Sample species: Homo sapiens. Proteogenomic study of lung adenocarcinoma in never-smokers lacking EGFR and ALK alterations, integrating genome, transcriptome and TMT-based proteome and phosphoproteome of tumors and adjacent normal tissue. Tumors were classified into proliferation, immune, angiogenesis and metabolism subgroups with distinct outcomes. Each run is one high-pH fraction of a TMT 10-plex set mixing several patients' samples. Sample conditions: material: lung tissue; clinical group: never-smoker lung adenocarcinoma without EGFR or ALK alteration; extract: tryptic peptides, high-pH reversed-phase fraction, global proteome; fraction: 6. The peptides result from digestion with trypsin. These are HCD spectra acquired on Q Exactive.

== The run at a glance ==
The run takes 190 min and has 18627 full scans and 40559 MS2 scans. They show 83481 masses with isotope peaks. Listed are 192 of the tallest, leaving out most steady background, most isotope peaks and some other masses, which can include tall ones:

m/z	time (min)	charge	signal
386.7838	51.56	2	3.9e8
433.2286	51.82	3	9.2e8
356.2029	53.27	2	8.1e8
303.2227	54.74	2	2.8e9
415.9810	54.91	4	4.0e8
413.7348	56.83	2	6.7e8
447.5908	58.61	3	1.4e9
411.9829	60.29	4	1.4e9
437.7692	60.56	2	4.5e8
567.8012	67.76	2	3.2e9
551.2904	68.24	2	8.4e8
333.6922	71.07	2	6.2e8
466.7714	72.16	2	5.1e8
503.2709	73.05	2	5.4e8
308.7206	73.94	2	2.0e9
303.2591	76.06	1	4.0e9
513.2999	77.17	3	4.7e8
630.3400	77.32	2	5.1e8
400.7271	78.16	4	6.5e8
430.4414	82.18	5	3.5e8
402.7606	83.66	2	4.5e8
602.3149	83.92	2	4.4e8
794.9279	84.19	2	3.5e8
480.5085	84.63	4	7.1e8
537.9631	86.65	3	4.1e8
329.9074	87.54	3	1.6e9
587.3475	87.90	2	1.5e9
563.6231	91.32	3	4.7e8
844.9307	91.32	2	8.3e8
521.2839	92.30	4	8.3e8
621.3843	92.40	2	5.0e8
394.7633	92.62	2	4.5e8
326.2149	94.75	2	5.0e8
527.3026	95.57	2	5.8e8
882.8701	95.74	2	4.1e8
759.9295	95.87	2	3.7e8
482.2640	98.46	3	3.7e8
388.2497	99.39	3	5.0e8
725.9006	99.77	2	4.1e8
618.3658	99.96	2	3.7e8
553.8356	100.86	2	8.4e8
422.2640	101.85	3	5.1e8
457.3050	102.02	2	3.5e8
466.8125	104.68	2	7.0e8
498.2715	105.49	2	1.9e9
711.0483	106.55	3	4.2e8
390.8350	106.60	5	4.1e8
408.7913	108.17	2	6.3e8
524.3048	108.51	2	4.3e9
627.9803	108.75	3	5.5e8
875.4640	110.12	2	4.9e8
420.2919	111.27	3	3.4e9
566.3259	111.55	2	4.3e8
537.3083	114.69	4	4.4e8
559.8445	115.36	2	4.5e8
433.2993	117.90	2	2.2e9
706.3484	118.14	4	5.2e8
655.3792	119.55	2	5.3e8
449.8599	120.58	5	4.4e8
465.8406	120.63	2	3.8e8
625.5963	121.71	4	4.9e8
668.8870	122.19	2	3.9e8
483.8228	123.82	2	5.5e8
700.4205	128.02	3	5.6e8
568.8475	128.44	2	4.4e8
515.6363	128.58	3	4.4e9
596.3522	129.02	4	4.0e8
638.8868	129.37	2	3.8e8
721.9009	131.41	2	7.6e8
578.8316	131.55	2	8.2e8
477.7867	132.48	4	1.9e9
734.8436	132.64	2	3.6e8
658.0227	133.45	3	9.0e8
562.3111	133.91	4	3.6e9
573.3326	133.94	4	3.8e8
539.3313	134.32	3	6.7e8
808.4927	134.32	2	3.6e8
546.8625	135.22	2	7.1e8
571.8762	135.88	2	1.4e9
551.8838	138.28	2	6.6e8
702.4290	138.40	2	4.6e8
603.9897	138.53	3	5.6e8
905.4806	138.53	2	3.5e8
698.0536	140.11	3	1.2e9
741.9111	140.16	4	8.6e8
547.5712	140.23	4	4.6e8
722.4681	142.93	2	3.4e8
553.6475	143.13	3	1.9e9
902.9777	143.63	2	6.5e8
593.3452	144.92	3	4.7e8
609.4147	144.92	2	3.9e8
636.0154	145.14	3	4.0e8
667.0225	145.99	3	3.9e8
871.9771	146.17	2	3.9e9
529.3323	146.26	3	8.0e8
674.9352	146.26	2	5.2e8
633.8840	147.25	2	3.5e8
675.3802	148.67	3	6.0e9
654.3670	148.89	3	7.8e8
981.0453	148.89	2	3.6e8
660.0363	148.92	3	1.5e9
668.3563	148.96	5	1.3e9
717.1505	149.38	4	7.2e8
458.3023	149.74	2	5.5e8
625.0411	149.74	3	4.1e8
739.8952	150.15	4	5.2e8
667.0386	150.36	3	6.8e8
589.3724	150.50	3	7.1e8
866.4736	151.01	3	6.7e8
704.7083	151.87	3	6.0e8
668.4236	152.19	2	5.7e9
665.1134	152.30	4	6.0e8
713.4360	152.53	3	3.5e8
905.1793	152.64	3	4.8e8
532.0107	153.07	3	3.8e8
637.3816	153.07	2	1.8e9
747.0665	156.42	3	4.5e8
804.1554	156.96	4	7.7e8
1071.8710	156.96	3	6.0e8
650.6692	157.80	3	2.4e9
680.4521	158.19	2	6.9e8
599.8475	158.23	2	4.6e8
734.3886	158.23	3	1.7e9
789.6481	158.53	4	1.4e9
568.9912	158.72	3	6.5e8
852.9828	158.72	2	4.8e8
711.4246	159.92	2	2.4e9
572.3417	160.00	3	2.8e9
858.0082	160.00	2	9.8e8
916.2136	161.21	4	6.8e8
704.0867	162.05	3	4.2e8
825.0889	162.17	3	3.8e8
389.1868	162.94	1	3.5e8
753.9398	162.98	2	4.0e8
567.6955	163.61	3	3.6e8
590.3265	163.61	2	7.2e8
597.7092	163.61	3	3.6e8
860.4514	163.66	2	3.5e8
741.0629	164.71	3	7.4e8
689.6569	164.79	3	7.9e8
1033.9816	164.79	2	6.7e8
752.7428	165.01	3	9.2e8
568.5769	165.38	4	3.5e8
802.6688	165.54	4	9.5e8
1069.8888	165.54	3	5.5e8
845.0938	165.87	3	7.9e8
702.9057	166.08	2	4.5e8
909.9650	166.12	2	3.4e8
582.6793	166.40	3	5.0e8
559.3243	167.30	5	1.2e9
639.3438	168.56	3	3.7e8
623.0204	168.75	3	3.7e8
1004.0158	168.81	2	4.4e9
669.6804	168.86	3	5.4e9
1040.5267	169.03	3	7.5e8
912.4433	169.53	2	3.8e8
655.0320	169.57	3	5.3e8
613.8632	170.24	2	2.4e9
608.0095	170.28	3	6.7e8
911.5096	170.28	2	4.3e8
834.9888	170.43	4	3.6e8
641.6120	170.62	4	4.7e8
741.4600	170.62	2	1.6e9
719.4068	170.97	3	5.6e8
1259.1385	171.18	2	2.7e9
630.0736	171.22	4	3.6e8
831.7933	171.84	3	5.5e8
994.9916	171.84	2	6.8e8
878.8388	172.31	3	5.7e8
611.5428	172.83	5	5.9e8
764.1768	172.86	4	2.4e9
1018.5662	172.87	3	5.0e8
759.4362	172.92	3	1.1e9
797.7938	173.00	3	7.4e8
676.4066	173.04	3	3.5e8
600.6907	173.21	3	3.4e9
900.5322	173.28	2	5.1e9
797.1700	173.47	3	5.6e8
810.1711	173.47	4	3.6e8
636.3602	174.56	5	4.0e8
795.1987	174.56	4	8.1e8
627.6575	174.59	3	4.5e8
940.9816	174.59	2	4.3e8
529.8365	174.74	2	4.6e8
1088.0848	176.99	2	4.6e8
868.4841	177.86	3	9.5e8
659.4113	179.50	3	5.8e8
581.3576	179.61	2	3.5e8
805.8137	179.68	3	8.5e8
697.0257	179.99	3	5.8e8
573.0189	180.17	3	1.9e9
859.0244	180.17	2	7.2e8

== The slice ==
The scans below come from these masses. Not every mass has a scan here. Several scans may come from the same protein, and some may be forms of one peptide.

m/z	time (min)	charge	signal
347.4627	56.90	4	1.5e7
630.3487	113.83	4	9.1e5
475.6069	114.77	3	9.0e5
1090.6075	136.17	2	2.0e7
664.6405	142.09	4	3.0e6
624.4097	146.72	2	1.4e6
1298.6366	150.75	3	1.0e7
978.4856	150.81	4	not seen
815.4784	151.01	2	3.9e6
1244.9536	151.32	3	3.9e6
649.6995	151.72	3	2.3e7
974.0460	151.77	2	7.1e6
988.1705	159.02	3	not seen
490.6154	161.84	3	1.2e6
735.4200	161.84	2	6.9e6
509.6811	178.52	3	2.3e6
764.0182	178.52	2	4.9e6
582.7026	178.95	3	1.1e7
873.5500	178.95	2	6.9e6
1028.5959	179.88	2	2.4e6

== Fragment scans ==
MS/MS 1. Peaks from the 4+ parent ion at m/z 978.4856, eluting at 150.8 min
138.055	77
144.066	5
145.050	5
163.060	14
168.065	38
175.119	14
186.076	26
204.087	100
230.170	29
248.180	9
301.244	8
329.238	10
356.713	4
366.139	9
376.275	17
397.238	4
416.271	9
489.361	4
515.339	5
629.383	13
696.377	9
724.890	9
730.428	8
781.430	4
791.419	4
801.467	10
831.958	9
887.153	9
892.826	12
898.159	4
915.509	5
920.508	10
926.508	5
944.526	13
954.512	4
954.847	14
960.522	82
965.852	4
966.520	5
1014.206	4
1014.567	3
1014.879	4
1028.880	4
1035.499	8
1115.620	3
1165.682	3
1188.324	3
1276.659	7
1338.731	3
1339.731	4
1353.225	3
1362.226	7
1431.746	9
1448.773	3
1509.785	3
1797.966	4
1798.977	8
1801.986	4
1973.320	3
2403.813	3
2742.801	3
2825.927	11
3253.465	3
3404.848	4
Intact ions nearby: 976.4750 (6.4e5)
Fragment matches:
175.119,y1+ +R
397.238,y6++
329.238,b1+ +(tmt)-V
416.271,b2+ +S
515.339,b3+ +V
629.383,b4+ +N
730.428,b5+ +T
801.467,b6+ +A
915.509,b7+ +N
1115.620,b9+ +VT
301.244,a1+
138.055,HexNAc fragment
144.066,HexNAc fragment
168.065,HexNAc-2H2O
186.076,HexNAc-H2O
204.087,HexNAc
366.139,HexHexNAc
898.159,Y0+++
965.852,Y1+++
230.170,whole tag
Peptide call: (tmt)-VSVNTAN(HexNAc2Hex5)VTLGPQLM(ox)EVTVYRR with an M+2 precursor - 90%

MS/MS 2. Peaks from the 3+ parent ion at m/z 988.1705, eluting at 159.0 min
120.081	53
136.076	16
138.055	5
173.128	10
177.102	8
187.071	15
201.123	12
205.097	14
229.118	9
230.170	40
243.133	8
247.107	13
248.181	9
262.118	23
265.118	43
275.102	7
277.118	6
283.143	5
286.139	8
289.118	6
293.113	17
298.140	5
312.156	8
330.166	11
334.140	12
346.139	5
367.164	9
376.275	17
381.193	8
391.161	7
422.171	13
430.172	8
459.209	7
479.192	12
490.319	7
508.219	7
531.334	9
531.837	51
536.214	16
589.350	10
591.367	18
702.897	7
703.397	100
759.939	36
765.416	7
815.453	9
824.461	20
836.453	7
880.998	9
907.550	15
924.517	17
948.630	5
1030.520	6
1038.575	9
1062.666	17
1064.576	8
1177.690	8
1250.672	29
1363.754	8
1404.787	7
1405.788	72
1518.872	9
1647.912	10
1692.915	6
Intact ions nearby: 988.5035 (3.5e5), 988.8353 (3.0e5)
Fragment matches:
376.275,y1+ +K(tmt)
490.319,y2+ +N
591.367,y3+ +T
948.630,y4+ +K(tmt)
1062.666,y5+ +N
531.837,y5++
1177.690,y6+ +D
589.350,y6++
1405.788,y8+ +PM
703.397,y8++
1518.872,y9+ +L
759.939,y9++
1647.912,y10+ +E
824.461,y10++
880.998,y11++ +I
924.517,y12++ +S
1038.575,y14++ +VE
293.113,b2+ +EY
815.453,y10-H2O++
275.102,b2-H2O+
422.171,b3-H2O+
479.192,b4-H2O+
536.214,b5-H2O+
265.118,a2+
173.128,internal SI-CO
177.102,internal FG-CO
187.071,internal GE
201.123,internal SI
205.097,internal FG
229.118,internal EV
243.133,internal IE
262.118,internal FGG
286.139,internal GEV
312.156,internal ESI-H2O
330.166,internal ESI
334.140,internal FGE
391.161,internal GFGE
459.209,internal ESIE
120.081,Imm-F
136.076,Imm-Y
230.170,whole tag
Peptide call: EYFGGFGEVESIELPMDNK(tmt)TNK(tmt) - 99%

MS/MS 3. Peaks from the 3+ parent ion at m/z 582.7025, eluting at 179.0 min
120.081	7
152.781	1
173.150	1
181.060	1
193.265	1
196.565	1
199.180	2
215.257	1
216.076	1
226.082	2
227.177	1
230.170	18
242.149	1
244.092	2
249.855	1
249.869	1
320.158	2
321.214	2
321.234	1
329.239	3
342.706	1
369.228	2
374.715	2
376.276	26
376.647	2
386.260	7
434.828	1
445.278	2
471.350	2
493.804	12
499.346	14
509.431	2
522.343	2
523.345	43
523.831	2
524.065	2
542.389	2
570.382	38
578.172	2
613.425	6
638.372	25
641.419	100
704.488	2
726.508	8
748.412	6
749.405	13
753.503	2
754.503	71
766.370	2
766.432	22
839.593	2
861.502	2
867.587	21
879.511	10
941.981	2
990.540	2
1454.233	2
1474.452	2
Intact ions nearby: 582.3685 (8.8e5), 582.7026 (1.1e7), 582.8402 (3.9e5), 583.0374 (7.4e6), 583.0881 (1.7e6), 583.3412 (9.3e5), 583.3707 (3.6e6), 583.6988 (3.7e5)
Fragment matches:
376.276,y1+ +K(tmt)
523.345,y2+ +F
638.372,y3+ +D
766.432,y4+ +Q
879.511,y5+ +I
329.239,b1+ +(tmt)-V
386.260,b2+ +G
499.346,b3+ +L
570.382,b4+ +A
641.419,b5+ +A
754.503,b6+ +L
867.587,b7+ +I
749.405,y4-NH3+
374.715,y4-H2O++
861.502,y5-H2O+
471.350,a3+
542.389,a4+
613.425,a5+
726.508,a6+
839.593,a7+
199.180,internal LI-CO
227.177,internal LI
242.149,internal IQ
244.092,internal QD
120.081,Imm-F
230.170,whole tag
Peptide call: (tmt)-VGLAALIIQDFK(tmt) - 99%

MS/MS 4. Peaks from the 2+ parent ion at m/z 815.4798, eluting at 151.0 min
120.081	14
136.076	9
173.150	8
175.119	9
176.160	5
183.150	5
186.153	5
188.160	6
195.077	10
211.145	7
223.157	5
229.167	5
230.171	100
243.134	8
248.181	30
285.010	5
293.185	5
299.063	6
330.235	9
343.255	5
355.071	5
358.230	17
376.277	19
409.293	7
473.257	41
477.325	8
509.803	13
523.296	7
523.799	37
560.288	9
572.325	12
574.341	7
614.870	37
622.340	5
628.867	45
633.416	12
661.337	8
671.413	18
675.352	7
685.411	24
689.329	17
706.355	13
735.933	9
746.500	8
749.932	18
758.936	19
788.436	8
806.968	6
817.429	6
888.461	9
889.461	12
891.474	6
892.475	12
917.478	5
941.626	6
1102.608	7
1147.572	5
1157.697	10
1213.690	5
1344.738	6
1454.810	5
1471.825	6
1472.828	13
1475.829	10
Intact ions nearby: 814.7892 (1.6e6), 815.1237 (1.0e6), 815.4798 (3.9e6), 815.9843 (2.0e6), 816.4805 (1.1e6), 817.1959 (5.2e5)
Fragment matches:
941.626,y6+
1157.697,y8+ +SE
358.230,b1+ +(tmt)-Q
473.257,b2+ +D
560.288,b3+ +S
689.329,b4+ +E
523.799,b5++ +K(tmt)
572.325,b6++ +P
628.867,b7++ +L
685.411,b8++ +L
749.932,b9++ +E
243.134,y2-H2O+
330.235,a1+
661.337,a4+
806.968,p-NH3++
574.341,internal SEK(tmt)
230.171,whole tag
Peptide call: (tmt)-QDSEK(tmt)PLLEL - 99%
Probable second peptide in the scan: (tmt)-TGETGIEETILEGHLGVTK(tmt) (3+, m/z 814.79): y1+ 376.277, y2+ 477.325, y4+ 633.416, b5+ 675.352, y5+ 746.500, b6+ 788.436, b7+ 917.478, b9+ 1147.572

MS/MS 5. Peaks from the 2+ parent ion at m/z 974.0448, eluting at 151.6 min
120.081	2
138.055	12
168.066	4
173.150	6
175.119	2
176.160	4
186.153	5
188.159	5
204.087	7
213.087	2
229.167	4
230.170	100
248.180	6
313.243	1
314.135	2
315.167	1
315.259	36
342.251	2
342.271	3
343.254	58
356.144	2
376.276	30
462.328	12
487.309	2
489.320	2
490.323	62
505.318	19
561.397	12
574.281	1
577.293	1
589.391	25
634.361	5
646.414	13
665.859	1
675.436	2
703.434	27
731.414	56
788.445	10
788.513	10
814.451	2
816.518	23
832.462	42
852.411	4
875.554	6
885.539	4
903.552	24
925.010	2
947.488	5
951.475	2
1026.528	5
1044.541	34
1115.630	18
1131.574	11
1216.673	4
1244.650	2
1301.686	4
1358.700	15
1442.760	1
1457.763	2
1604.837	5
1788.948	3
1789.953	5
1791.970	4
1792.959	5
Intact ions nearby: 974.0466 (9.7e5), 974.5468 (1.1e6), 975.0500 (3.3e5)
Fragment matches:
376.276,y1+ +K(tmt)
505.318,y2+ +E
634.361,y3+ +E
731.414,y4+ +P
832.462,y5+ +T
947.488,y6+ +D
1044.541,y7+ +P
1131.574,y8+ +S
1244.650,y9+ +L
1301.686,y10+ +G
1358.700,y11+ +G
1457.763,y12+ +V
1604.837,y13+ +F
343.254,b1+ +(tmt)-I
490.323,b2+ +F
589.391,b3+ +V
646.414,b4+ +G
703.434,b5+ +G
816.518,b6+ +L
903.552,b7+ +S
1115.630,b9+ +PD
1216.673,b10+ +T
1442.760,b12+ +PE
487.309,y2-H2O+
814.451,y5-H2O+
1026.528,y7-H2O+
885.539,b7-H2O+
315.259,a1+
462.328,a2+
561.397,a3+
675.436,a5+
875.554,a7+
213.087,internal PD
314.135,internal PDT
315.167,internal GGLS
356.144,internal PEE
120.081,Imm-F
230.170,whole tag
Peptide call: (tmt)-IFVGGLSPDTPEEK(tmt) - 99%

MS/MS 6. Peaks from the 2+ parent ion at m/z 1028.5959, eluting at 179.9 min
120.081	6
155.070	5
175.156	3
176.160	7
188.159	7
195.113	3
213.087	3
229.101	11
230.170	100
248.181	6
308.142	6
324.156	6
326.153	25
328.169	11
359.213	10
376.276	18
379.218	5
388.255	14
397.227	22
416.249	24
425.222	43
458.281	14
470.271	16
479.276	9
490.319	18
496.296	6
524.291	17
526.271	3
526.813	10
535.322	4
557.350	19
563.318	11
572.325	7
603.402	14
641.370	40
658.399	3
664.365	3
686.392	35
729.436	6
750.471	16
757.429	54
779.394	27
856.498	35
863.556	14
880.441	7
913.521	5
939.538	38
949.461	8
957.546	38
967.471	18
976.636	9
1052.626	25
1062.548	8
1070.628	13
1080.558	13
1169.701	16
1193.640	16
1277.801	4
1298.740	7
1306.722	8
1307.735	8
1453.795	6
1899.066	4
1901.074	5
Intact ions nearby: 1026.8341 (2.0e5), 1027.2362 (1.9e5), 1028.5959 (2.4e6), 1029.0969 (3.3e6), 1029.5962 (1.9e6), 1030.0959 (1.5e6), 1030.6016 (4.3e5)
Fragment matches:
376.276,y1+ +K(tmt)
490.319,y2+ +N
603.402,y3+ +L
750.471,y4+ +F
863.556,y5+ +L
976.636,y6+ +I
1277.801,y9+ +TSI
416.249,b1+ +(tmt)-W
563.318,b2+ +F
664.365,b3+ +T
779.394,b4+ +D
880.441,b5+ +T
967.471,b6+ +S
1080.558,b7+ +I
1193.640,b8+ +I
1306.722,b9+ +L
1453.795,b10+ +F
949.461,b6-H2O+
1062.548,b7-H2O+
388.255,a1+
535.322,a2+
120.081,Imm-F
230.170,whole tag
1307.735,b9+ iso1
Peptide call: (tmt)-WFTDTSIILFLNK(tmt) - 99%

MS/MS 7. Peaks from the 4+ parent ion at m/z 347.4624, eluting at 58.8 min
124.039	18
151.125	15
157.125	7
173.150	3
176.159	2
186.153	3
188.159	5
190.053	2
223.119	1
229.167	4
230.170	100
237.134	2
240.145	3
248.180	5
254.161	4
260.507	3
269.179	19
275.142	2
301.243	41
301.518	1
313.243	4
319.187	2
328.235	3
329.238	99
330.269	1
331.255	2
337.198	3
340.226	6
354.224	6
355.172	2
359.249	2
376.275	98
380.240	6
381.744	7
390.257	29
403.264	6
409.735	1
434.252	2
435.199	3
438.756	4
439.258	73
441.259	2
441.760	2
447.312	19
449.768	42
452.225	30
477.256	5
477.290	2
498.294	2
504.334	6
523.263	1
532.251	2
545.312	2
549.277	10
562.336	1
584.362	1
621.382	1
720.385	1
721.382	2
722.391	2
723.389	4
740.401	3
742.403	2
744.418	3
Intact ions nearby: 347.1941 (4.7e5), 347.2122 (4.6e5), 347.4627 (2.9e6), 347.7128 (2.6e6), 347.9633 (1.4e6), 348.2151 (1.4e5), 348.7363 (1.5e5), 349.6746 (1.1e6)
Fragment matches: -
Peptide call: no confident match

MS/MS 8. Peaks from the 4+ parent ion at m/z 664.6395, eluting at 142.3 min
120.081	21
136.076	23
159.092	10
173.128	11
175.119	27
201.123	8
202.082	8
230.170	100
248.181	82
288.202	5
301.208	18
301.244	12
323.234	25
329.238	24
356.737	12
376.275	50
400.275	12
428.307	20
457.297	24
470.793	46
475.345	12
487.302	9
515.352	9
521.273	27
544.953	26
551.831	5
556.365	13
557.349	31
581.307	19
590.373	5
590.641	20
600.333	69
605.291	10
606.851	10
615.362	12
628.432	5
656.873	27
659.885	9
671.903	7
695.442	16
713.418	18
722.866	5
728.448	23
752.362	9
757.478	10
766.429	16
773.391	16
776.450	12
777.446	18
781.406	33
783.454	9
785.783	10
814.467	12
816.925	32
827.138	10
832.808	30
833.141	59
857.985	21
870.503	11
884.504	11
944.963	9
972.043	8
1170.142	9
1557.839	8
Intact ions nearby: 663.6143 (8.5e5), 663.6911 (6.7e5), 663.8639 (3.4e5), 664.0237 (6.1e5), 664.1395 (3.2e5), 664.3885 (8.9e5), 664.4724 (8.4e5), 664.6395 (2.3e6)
Fragment matches:
376.275,y1+ +K(tmt)
323.234,y3++ +IR
487.302,y6++ +AQE
615.362,y8++ +QQ
671.903,y9++ +L
728.448,y10++ +L
814.467,y12++ +GD
857.985,y13++ +S
972.043,y15++ +LD
301.208,b1+ +(tmt)-A
400.275,b2+ +V
457.297,b3+ +G
556.365,b4+ +V
356.737,b5++ +R
470.793,b7++ +LD
600.333,b10++ +SGD
656.873,b11++ +L
713.418,b12++ +L
777.446,b13++ +Q
515.352,y2-NH3+
628.432,y3-NH3+
757.478,y4-NH3+
606.851,y8-NH3++
695.442,b5-NH3+
659.885,p-H2O++++
230.170,whole tag
Peptide call: (tmt)-AVGVRLDSGDLLQQAQEIRK(tmt) with an M+1 precursor - 99%

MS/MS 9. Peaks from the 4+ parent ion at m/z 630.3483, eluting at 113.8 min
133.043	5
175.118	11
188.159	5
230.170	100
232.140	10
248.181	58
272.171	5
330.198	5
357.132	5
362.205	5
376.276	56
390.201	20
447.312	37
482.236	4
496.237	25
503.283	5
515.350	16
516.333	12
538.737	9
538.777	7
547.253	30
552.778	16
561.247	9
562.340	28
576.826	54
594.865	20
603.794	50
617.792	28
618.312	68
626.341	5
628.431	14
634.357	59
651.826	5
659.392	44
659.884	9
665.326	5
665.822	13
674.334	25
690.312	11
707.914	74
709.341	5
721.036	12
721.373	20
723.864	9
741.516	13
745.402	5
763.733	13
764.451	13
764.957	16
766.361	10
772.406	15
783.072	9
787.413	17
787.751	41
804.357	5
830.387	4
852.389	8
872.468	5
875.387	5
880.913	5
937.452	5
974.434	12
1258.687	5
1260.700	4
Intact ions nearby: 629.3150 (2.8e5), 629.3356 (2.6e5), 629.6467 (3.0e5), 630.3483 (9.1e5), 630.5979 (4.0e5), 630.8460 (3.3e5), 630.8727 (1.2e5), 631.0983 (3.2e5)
Fragment matches:
376.276,y1+ +K(tmt)
594.865,y8++
659.392,y9++ +E
707.914,y10++ +P
764.451,y11++ +L
634.357,y14+++ +GC(cam)R
390.201,b1+ +(tmt)-C(cam)
503.283,b2+ +L
618.312,b3+ +D
496.237,b6++ +GC(cam)R
552.778,b7++ +L
665.822,b9++ +PE
709.341,b10++ +S
766.361,b11++ +N
830.387,b12++ +Q
880.913,b13++ +T
937.452,b14++ +L
515.350,y2-NH3+
628.431,y3-NH3+
741.516,y4-NH3+
974.434,b6-NH3+
362.205,a1+
133.043,Imm-C(cam)
230.170,whole tag
764.957,y11++ iso1
Peptide call: (tmt)-C(cam)LDGC(cam)RLPESNQTLLRK(tmt) - 99%

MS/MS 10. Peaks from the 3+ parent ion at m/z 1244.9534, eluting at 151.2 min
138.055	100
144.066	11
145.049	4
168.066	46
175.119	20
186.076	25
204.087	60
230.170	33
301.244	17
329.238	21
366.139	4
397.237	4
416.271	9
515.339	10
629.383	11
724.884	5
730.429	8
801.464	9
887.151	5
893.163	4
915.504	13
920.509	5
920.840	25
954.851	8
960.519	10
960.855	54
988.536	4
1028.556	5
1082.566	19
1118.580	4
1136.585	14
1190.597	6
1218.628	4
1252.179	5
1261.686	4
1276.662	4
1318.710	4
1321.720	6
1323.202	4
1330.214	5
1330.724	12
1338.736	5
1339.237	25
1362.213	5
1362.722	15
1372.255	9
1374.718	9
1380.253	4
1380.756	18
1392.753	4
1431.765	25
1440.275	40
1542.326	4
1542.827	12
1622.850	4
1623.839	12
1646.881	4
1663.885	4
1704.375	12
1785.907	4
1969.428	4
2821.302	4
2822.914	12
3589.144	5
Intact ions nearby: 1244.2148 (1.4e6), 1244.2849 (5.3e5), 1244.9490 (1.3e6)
Fragment matches:
175.119,y1+ +R
397.237,y6++
724.884,y12++
329.238,b1+ +(tmt)-V
416.271,b2+ +S
515.339,b3+ +V
629.383,b4+ +N
730.429,b5+ +T
801.464,b6+ +A
915.504,b7+ +N
1374.718,y11-NH3+
301.244,a1+
138.055,HexNAc fragment
144.066,HexNAc fragment
168.066,HexNAc-2H2O
186.076,HexNAc-H2O
204.087,HexNAc
366.139,HexHexNAc
960.519,Y1+++
1338.736,Y0++
1440.275,Y1++
1622.850,Y3++
230.170,whole tag
960.855,Y1+++ iso1
1339.237,Y0++ iso1
Peptide call: (tmt)-VSVNTAN(HexNAc2Hex4)VTLGPQLMEVTVYRR with an M+2 precursor - 90%

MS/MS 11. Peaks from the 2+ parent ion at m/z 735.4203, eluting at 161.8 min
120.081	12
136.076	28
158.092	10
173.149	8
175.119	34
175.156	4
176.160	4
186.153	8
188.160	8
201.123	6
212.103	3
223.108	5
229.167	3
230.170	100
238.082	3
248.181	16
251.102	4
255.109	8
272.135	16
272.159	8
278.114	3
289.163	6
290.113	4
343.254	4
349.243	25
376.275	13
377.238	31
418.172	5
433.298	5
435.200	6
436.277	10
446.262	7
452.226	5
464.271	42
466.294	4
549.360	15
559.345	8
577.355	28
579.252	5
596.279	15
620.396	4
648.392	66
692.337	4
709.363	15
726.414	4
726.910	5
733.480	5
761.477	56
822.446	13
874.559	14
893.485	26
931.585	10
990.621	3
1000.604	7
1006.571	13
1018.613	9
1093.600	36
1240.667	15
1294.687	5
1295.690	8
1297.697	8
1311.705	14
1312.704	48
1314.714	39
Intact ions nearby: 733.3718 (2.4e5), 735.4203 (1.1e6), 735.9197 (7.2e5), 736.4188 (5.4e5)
Fragment matches:
175.119,y1+ +R
289.163,y2+ +N
452.226,y3+ +Y
596.279,y5+ +GS
709.363,y6+ +L
822.446,y7+ +I
893.485,y8+ +A
1006.571,y9+ +I
1093.600,y10+ +S
377.238,b1+ +(tmt)-F
464.271,b2+ +S
577.355,b3+ +I
648.392,b4+ +A
761.477,b5+ +I
874.559,b6+ +L
931.585,b7+ +G
1018.613,b8+ +S
158.092,y1-NH3+
272.135,y2-NH3+
435.200,y3-NH3+
579.252,y5-NH3+
692.337,y6-NH3+
446.262,b2-H2O+
559.345,b3-H2O+
1000.604,b8-H2O+
349.243,a1+
436.277,a2+
549.360,a3+
620.396,a4+
733.480,a5+
990.621,a8+
726.414,p-H2O++
726.910,p-NH3++
201.123,internal SI
223.108,internal SY-CO
251.102,internal SY
272.159,internal SIA
278.114,internal YN
120.081,Imm-F
136.076,Imm-Y
230.170,whole tag
Peptide call: (tmt)-FSIAILGSYNR - 99%

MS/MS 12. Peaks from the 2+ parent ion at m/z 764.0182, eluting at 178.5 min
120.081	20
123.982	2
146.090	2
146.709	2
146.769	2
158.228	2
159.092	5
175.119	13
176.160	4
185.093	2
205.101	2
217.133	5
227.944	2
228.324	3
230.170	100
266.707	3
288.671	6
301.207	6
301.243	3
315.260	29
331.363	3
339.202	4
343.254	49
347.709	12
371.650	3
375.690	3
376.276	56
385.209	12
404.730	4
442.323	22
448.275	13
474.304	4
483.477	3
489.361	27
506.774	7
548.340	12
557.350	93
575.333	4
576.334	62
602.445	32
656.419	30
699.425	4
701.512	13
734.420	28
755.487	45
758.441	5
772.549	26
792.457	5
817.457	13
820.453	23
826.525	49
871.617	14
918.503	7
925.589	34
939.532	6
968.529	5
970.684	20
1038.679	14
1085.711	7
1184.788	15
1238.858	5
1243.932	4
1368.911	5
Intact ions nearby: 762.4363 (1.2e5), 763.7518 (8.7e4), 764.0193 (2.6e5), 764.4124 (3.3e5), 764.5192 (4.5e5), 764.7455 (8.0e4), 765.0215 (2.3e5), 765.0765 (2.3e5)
Fragment matches:
376.276,y1+ +K(tmt)
489.361,y2+ +L
602.445,y3+ +I
701.512,y4+ +V
772.549,y5+ +A
871.617,y6+ +V
970.684,y7+ +V
1085.711,y8+ +D
1184.788,y9+ +V
343.254,b1+ +(tmt)-L
442.323,b2+ +V
557.350,b3+ +D
656.419,b4+ +V
755.487,b5+ +V
826.525,b6+ +A
925.589,b7+ +V
1038.679,b8+ +I
315.260,a1+
385.209,internal DVVA
230.170,whole tag
Peptide call: (tmt)-LVDVVAVILK(tmt) - 99%
Probable second peptide in the scan: (tmt)-AFQPFFVELTM(ox)PYSVIR (3+, m/z 764.08): y1+ 175.119, b2+ 448.275, y4+ 474.304, b3+ 576.334, y6+ 734.420, b5+ 820.453

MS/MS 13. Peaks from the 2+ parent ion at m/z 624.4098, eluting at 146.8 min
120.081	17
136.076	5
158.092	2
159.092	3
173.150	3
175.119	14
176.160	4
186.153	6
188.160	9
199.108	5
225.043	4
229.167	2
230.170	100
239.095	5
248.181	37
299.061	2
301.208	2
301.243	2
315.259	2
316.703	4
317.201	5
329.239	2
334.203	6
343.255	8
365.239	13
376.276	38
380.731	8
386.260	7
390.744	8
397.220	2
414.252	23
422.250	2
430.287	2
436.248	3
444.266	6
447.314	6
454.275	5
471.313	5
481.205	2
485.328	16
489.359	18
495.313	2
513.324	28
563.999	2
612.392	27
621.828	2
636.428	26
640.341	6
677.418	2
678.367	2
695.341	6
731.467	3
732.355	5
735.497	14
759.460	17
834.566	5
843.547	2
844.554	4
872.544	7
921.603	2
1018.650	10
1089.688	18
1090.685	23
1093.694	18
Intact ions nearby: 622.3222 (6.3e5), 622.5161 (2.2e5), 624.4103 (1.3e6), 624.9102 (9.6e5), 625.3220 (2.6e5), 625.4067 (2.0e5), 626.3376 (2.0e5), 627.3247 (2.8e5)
Fragment matches:
376.276,y1+ +K(tmt)
489.359,y2+ +L
636.428,y3+ +F
735.497,y4+ +V
834.566,y5+ +V
921.603,y6+ +S
414.252,b2+ +(tmt)-PS
513.324,b3+ +V
612.392,b4+ +V
759.460,b5+ +F
872.544,b6+ +L
495.313,b3-H2O+
386.260,a2+
485.328,a3+
731.467,a5+
844.554,a6+
120.081,Imm-F
230.170,whole tag
Peptide call: (tmt)-PSVVFLK(tmt) - 99%

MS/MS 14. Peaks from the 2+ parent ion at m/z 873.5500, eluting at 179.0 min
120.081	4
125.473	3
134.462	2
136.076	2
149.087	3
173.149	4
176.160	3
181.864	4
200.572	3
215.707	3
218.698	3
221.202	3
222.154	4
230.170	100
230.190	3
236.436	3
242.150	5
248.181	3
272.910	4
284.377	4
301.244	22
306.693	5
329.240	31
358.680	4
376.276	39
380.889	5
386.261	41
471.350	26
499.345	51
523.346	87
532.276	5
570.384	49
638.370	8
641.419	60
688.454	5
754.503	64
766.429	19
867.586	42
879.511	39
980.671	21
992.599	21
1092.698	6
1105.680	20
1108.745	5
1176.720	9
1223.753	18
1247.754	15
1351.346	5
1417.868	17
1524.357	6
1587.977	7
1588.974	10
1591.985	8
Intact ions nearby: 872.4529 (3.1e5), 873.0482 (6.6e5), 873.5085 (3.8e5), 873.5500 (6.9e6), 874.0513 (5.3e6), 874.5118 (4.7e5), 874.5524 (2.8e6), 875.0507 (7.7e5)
The same neutral mass as scan 3, in a different charge state and at about the same time. The peaks in common include scan 3's b5+, b6+, b7+, y1+, y2+, y3+, y4+ and y5+.
Fragment matches:
376.276,y1+ +K(tmt)
523.346,y2+ +F
638.370,y3+ +D
766.429,y4+ +Q
879.511,y5+ +I
992.599,y6+ +I
1105.680,y7+ +L
1176.720,y8+ +A
1247.754,y9+ +A
1417.868,y11+ +GL
329.240,b1+ +(tmt)-V
386.261,b2+ +G
499.345,b3+ +L
570.384,b4+ +A
641.419,b5+ +A
754.503,b6+ +L
867.586,b7+ +I
980.671,b8+ +I
1108.745,b9+ +Q
1223.753,b10+ +D
301.244,a1+
471.350,a3+
242.150,internal IQ
120.081,Imm-F
230.170,whole tag
Peptide call: (tmt)-VGLAALIIQDFK(tmt) - 99%

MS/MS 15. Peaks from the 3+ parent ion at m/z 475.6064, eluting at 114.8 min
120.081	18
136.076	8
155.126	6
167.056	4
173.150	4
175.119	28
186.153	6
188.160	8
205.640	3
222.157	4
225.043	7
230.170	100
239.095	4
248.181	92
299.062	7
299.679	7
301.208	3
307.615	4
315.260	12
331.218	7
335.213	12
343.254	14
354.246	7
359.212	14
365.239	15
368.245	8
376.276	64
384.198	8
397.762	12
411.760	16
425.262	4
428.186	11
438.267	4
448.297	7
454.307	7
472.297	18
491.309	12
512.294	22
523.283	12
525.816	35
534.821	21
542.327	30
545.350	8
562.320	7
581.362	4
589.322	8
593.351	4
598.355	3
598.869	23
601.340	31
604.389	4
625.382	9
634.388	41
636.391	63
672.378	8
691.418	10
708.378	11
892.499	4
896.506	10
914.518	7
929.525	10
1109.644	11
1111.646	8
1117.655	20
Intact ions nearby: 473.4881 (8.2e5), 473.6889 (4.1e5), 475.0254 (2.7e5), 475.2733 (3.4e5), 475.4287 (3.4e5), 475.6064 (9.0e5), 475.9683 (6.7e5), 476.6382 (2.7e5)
Fragment matches:
175.119,y1+ +R
425.262,y3+ +HL
512.294,y4+ +S
625.382,y5+ +L
359.212,b1+ +(tmt)-E
472.297,b2+ +L
601.340,b3+ +E
672.378,b4+ +A
331.218,a1+
230.170,whole tag
Peptide call: (tmt)-ELEAQLSHLR - 99%

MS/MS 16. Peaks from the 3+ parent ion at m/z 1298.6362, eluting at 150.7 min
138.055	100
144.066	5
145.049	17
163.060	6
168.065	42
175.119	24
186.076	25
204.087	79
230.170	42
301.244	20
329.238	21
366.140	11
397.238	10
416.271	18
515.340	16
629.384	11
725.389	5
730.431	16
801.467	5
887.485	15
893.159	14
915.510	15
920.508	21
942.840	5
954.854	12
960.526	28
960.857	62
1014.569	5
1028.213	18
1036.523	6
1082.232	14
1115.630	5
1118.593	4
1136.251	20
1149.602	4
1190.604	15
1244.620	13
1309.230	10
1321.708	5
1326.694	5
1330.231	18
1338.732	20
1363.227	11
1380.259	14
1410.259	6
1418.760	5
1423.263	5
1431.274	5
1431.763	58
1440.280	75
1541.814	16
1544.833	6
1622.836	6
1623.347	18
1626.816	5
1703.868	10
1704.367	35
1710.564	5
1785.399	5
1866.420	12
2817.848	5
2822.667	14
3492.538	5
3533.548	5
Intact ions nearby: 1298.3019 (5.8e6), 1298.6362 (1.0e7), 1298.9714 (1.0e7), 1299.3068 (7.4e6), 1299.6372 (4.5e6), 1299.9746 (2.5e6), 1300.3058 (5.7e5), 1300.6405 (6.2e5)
Fragment matches:
175.119,y1+ +R
397.238,y6++
329.238,b1+ +(tmt)-V
416.271,b2+ +S
515.340,b3+ +V
629.384,b4+ +N
730.431,b5+ +T
801.467,b6+ +A
915.510,b7+ +N
1014.569,b8+ +V
1115.630,b9+ +T
1036.523,y8-NH3+
1149.602,y9-NH3+
1544.833,y13-NH3+
301.244,a1+
138.055,HexNAc fragment
144.066,HexNAc fragment
168.065,HexNAc-2H2O
186.076,HexNAc-H2O
204.087,HexNAc
366.140,HexHexNAc
960.526,Y1+++
1028.213,Y2+++
1082.232,Y3+++
1136.251,Y4+++
1338.732,Y0++
1440.280,Y1++
1541.814,Y2++
1622.836,Y3++
1703.868,Y4++
230.170,whole tag
960.857,Y1+++ iso1
1623.347,Y3++ iso1
1704.367,Y4++ iso1
Peptide call: (tmt)-VSVNTAN(HexNAc2Hex5)VTLGPQLMEVTVYRR with an M+1 precursor - 90%

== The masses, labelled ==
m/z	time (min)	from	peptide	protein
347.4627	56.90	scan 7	no label	-
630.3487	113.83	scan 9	(tmt)-C(cam)LDGC(cam)RLPESNQTLLRK(tmt)	TBCD
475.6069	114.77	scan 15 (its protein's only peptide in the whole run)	(tmt)-ELEAQLSHLR	RAB44 (rests on one peptide)
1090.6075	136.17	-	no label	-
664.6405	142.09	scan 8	(tmt)-AVGVRLDSGDLLQQAQEIRK(tmt) with an M+1 precursor	NAPRT
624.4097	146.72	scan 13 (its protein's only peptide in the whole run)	(tmt)-PSVVFLK(tmt)	FHIT (rests on one peptide)
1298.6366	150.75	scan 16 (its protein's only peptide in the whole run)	(tmt)-VSVNTAN(HexNAc2Hex5)VTLGPQLMEVTVYRR with an M+1 precursor	GPNMB (rests on one peptide)
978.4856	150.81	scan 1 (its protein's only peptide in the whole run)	(tmt)-VSVNTAN(HexNAc2Hex5)VTLGPQLM(ox)EVTVYRR with an M+2 precursor	GPNMB (rests on one peptide)
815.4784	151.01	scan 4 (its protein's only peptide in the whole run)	(tmt)-QDSEK(tmt)PLLEL	STARD3NL (rests on one peptide)
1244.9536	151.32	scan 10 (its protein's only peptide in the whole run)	(tmt)-VSVNTAN(HexNAc2Hex4)VTLGPQLMEVTVYRR with an M+2 precursor	GPNMB (rests on one peptide)
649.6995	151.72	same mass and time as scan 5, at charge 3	(tmt)-IFVGGLSPDTPEEK(tmt)	HNRNPD
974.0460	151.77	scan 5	(tmt)-IFVGGLSPDTPEEK(tmt)	HNRNPD
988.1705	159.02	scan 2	EYFGGFGEVESIELPMDNK(tmt)TNK(tmt)	HNRNPD
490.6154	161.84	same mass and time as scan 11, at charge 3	(tmt)-FSIAILGSYNR	ITGA1
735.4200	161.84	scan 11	(tmt)-FSIAILGSYNR	ITGA1
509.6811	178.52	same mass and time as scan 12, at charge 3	(tmt)-LVDVVAVILK(tmt)	TBCD
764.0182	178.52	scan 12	(tmt)-LVDVVAVILK(tmt)	TBCD
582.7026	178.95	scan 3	(tmt)-VGLAALIIQDFK(tmt)	RARS2
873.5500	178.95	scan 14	(tmt)-VGLAALIIQDFK(tmt)	RARS2
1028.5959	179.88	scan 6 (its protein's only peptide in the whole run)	(tmt)-WFTDTSIILFLNK(tmt)	GNAI1 (or a close relative) (rests on one peptide)

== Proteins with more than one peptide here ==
- Scans 2 and 5: 2 peptides of Heterogeneous nuclear ribonucleoprotein D0 (HNRNPD, Q14103). These scans cover residues 184-197 and 200-221 of its 355 residues.
- Scans 9 and 12: 2 peptides of Tubulin-specific chaperone D (TBCD, Q9BTW9). These scans cover residues 279-295 and 437-446 of its 1192 residues.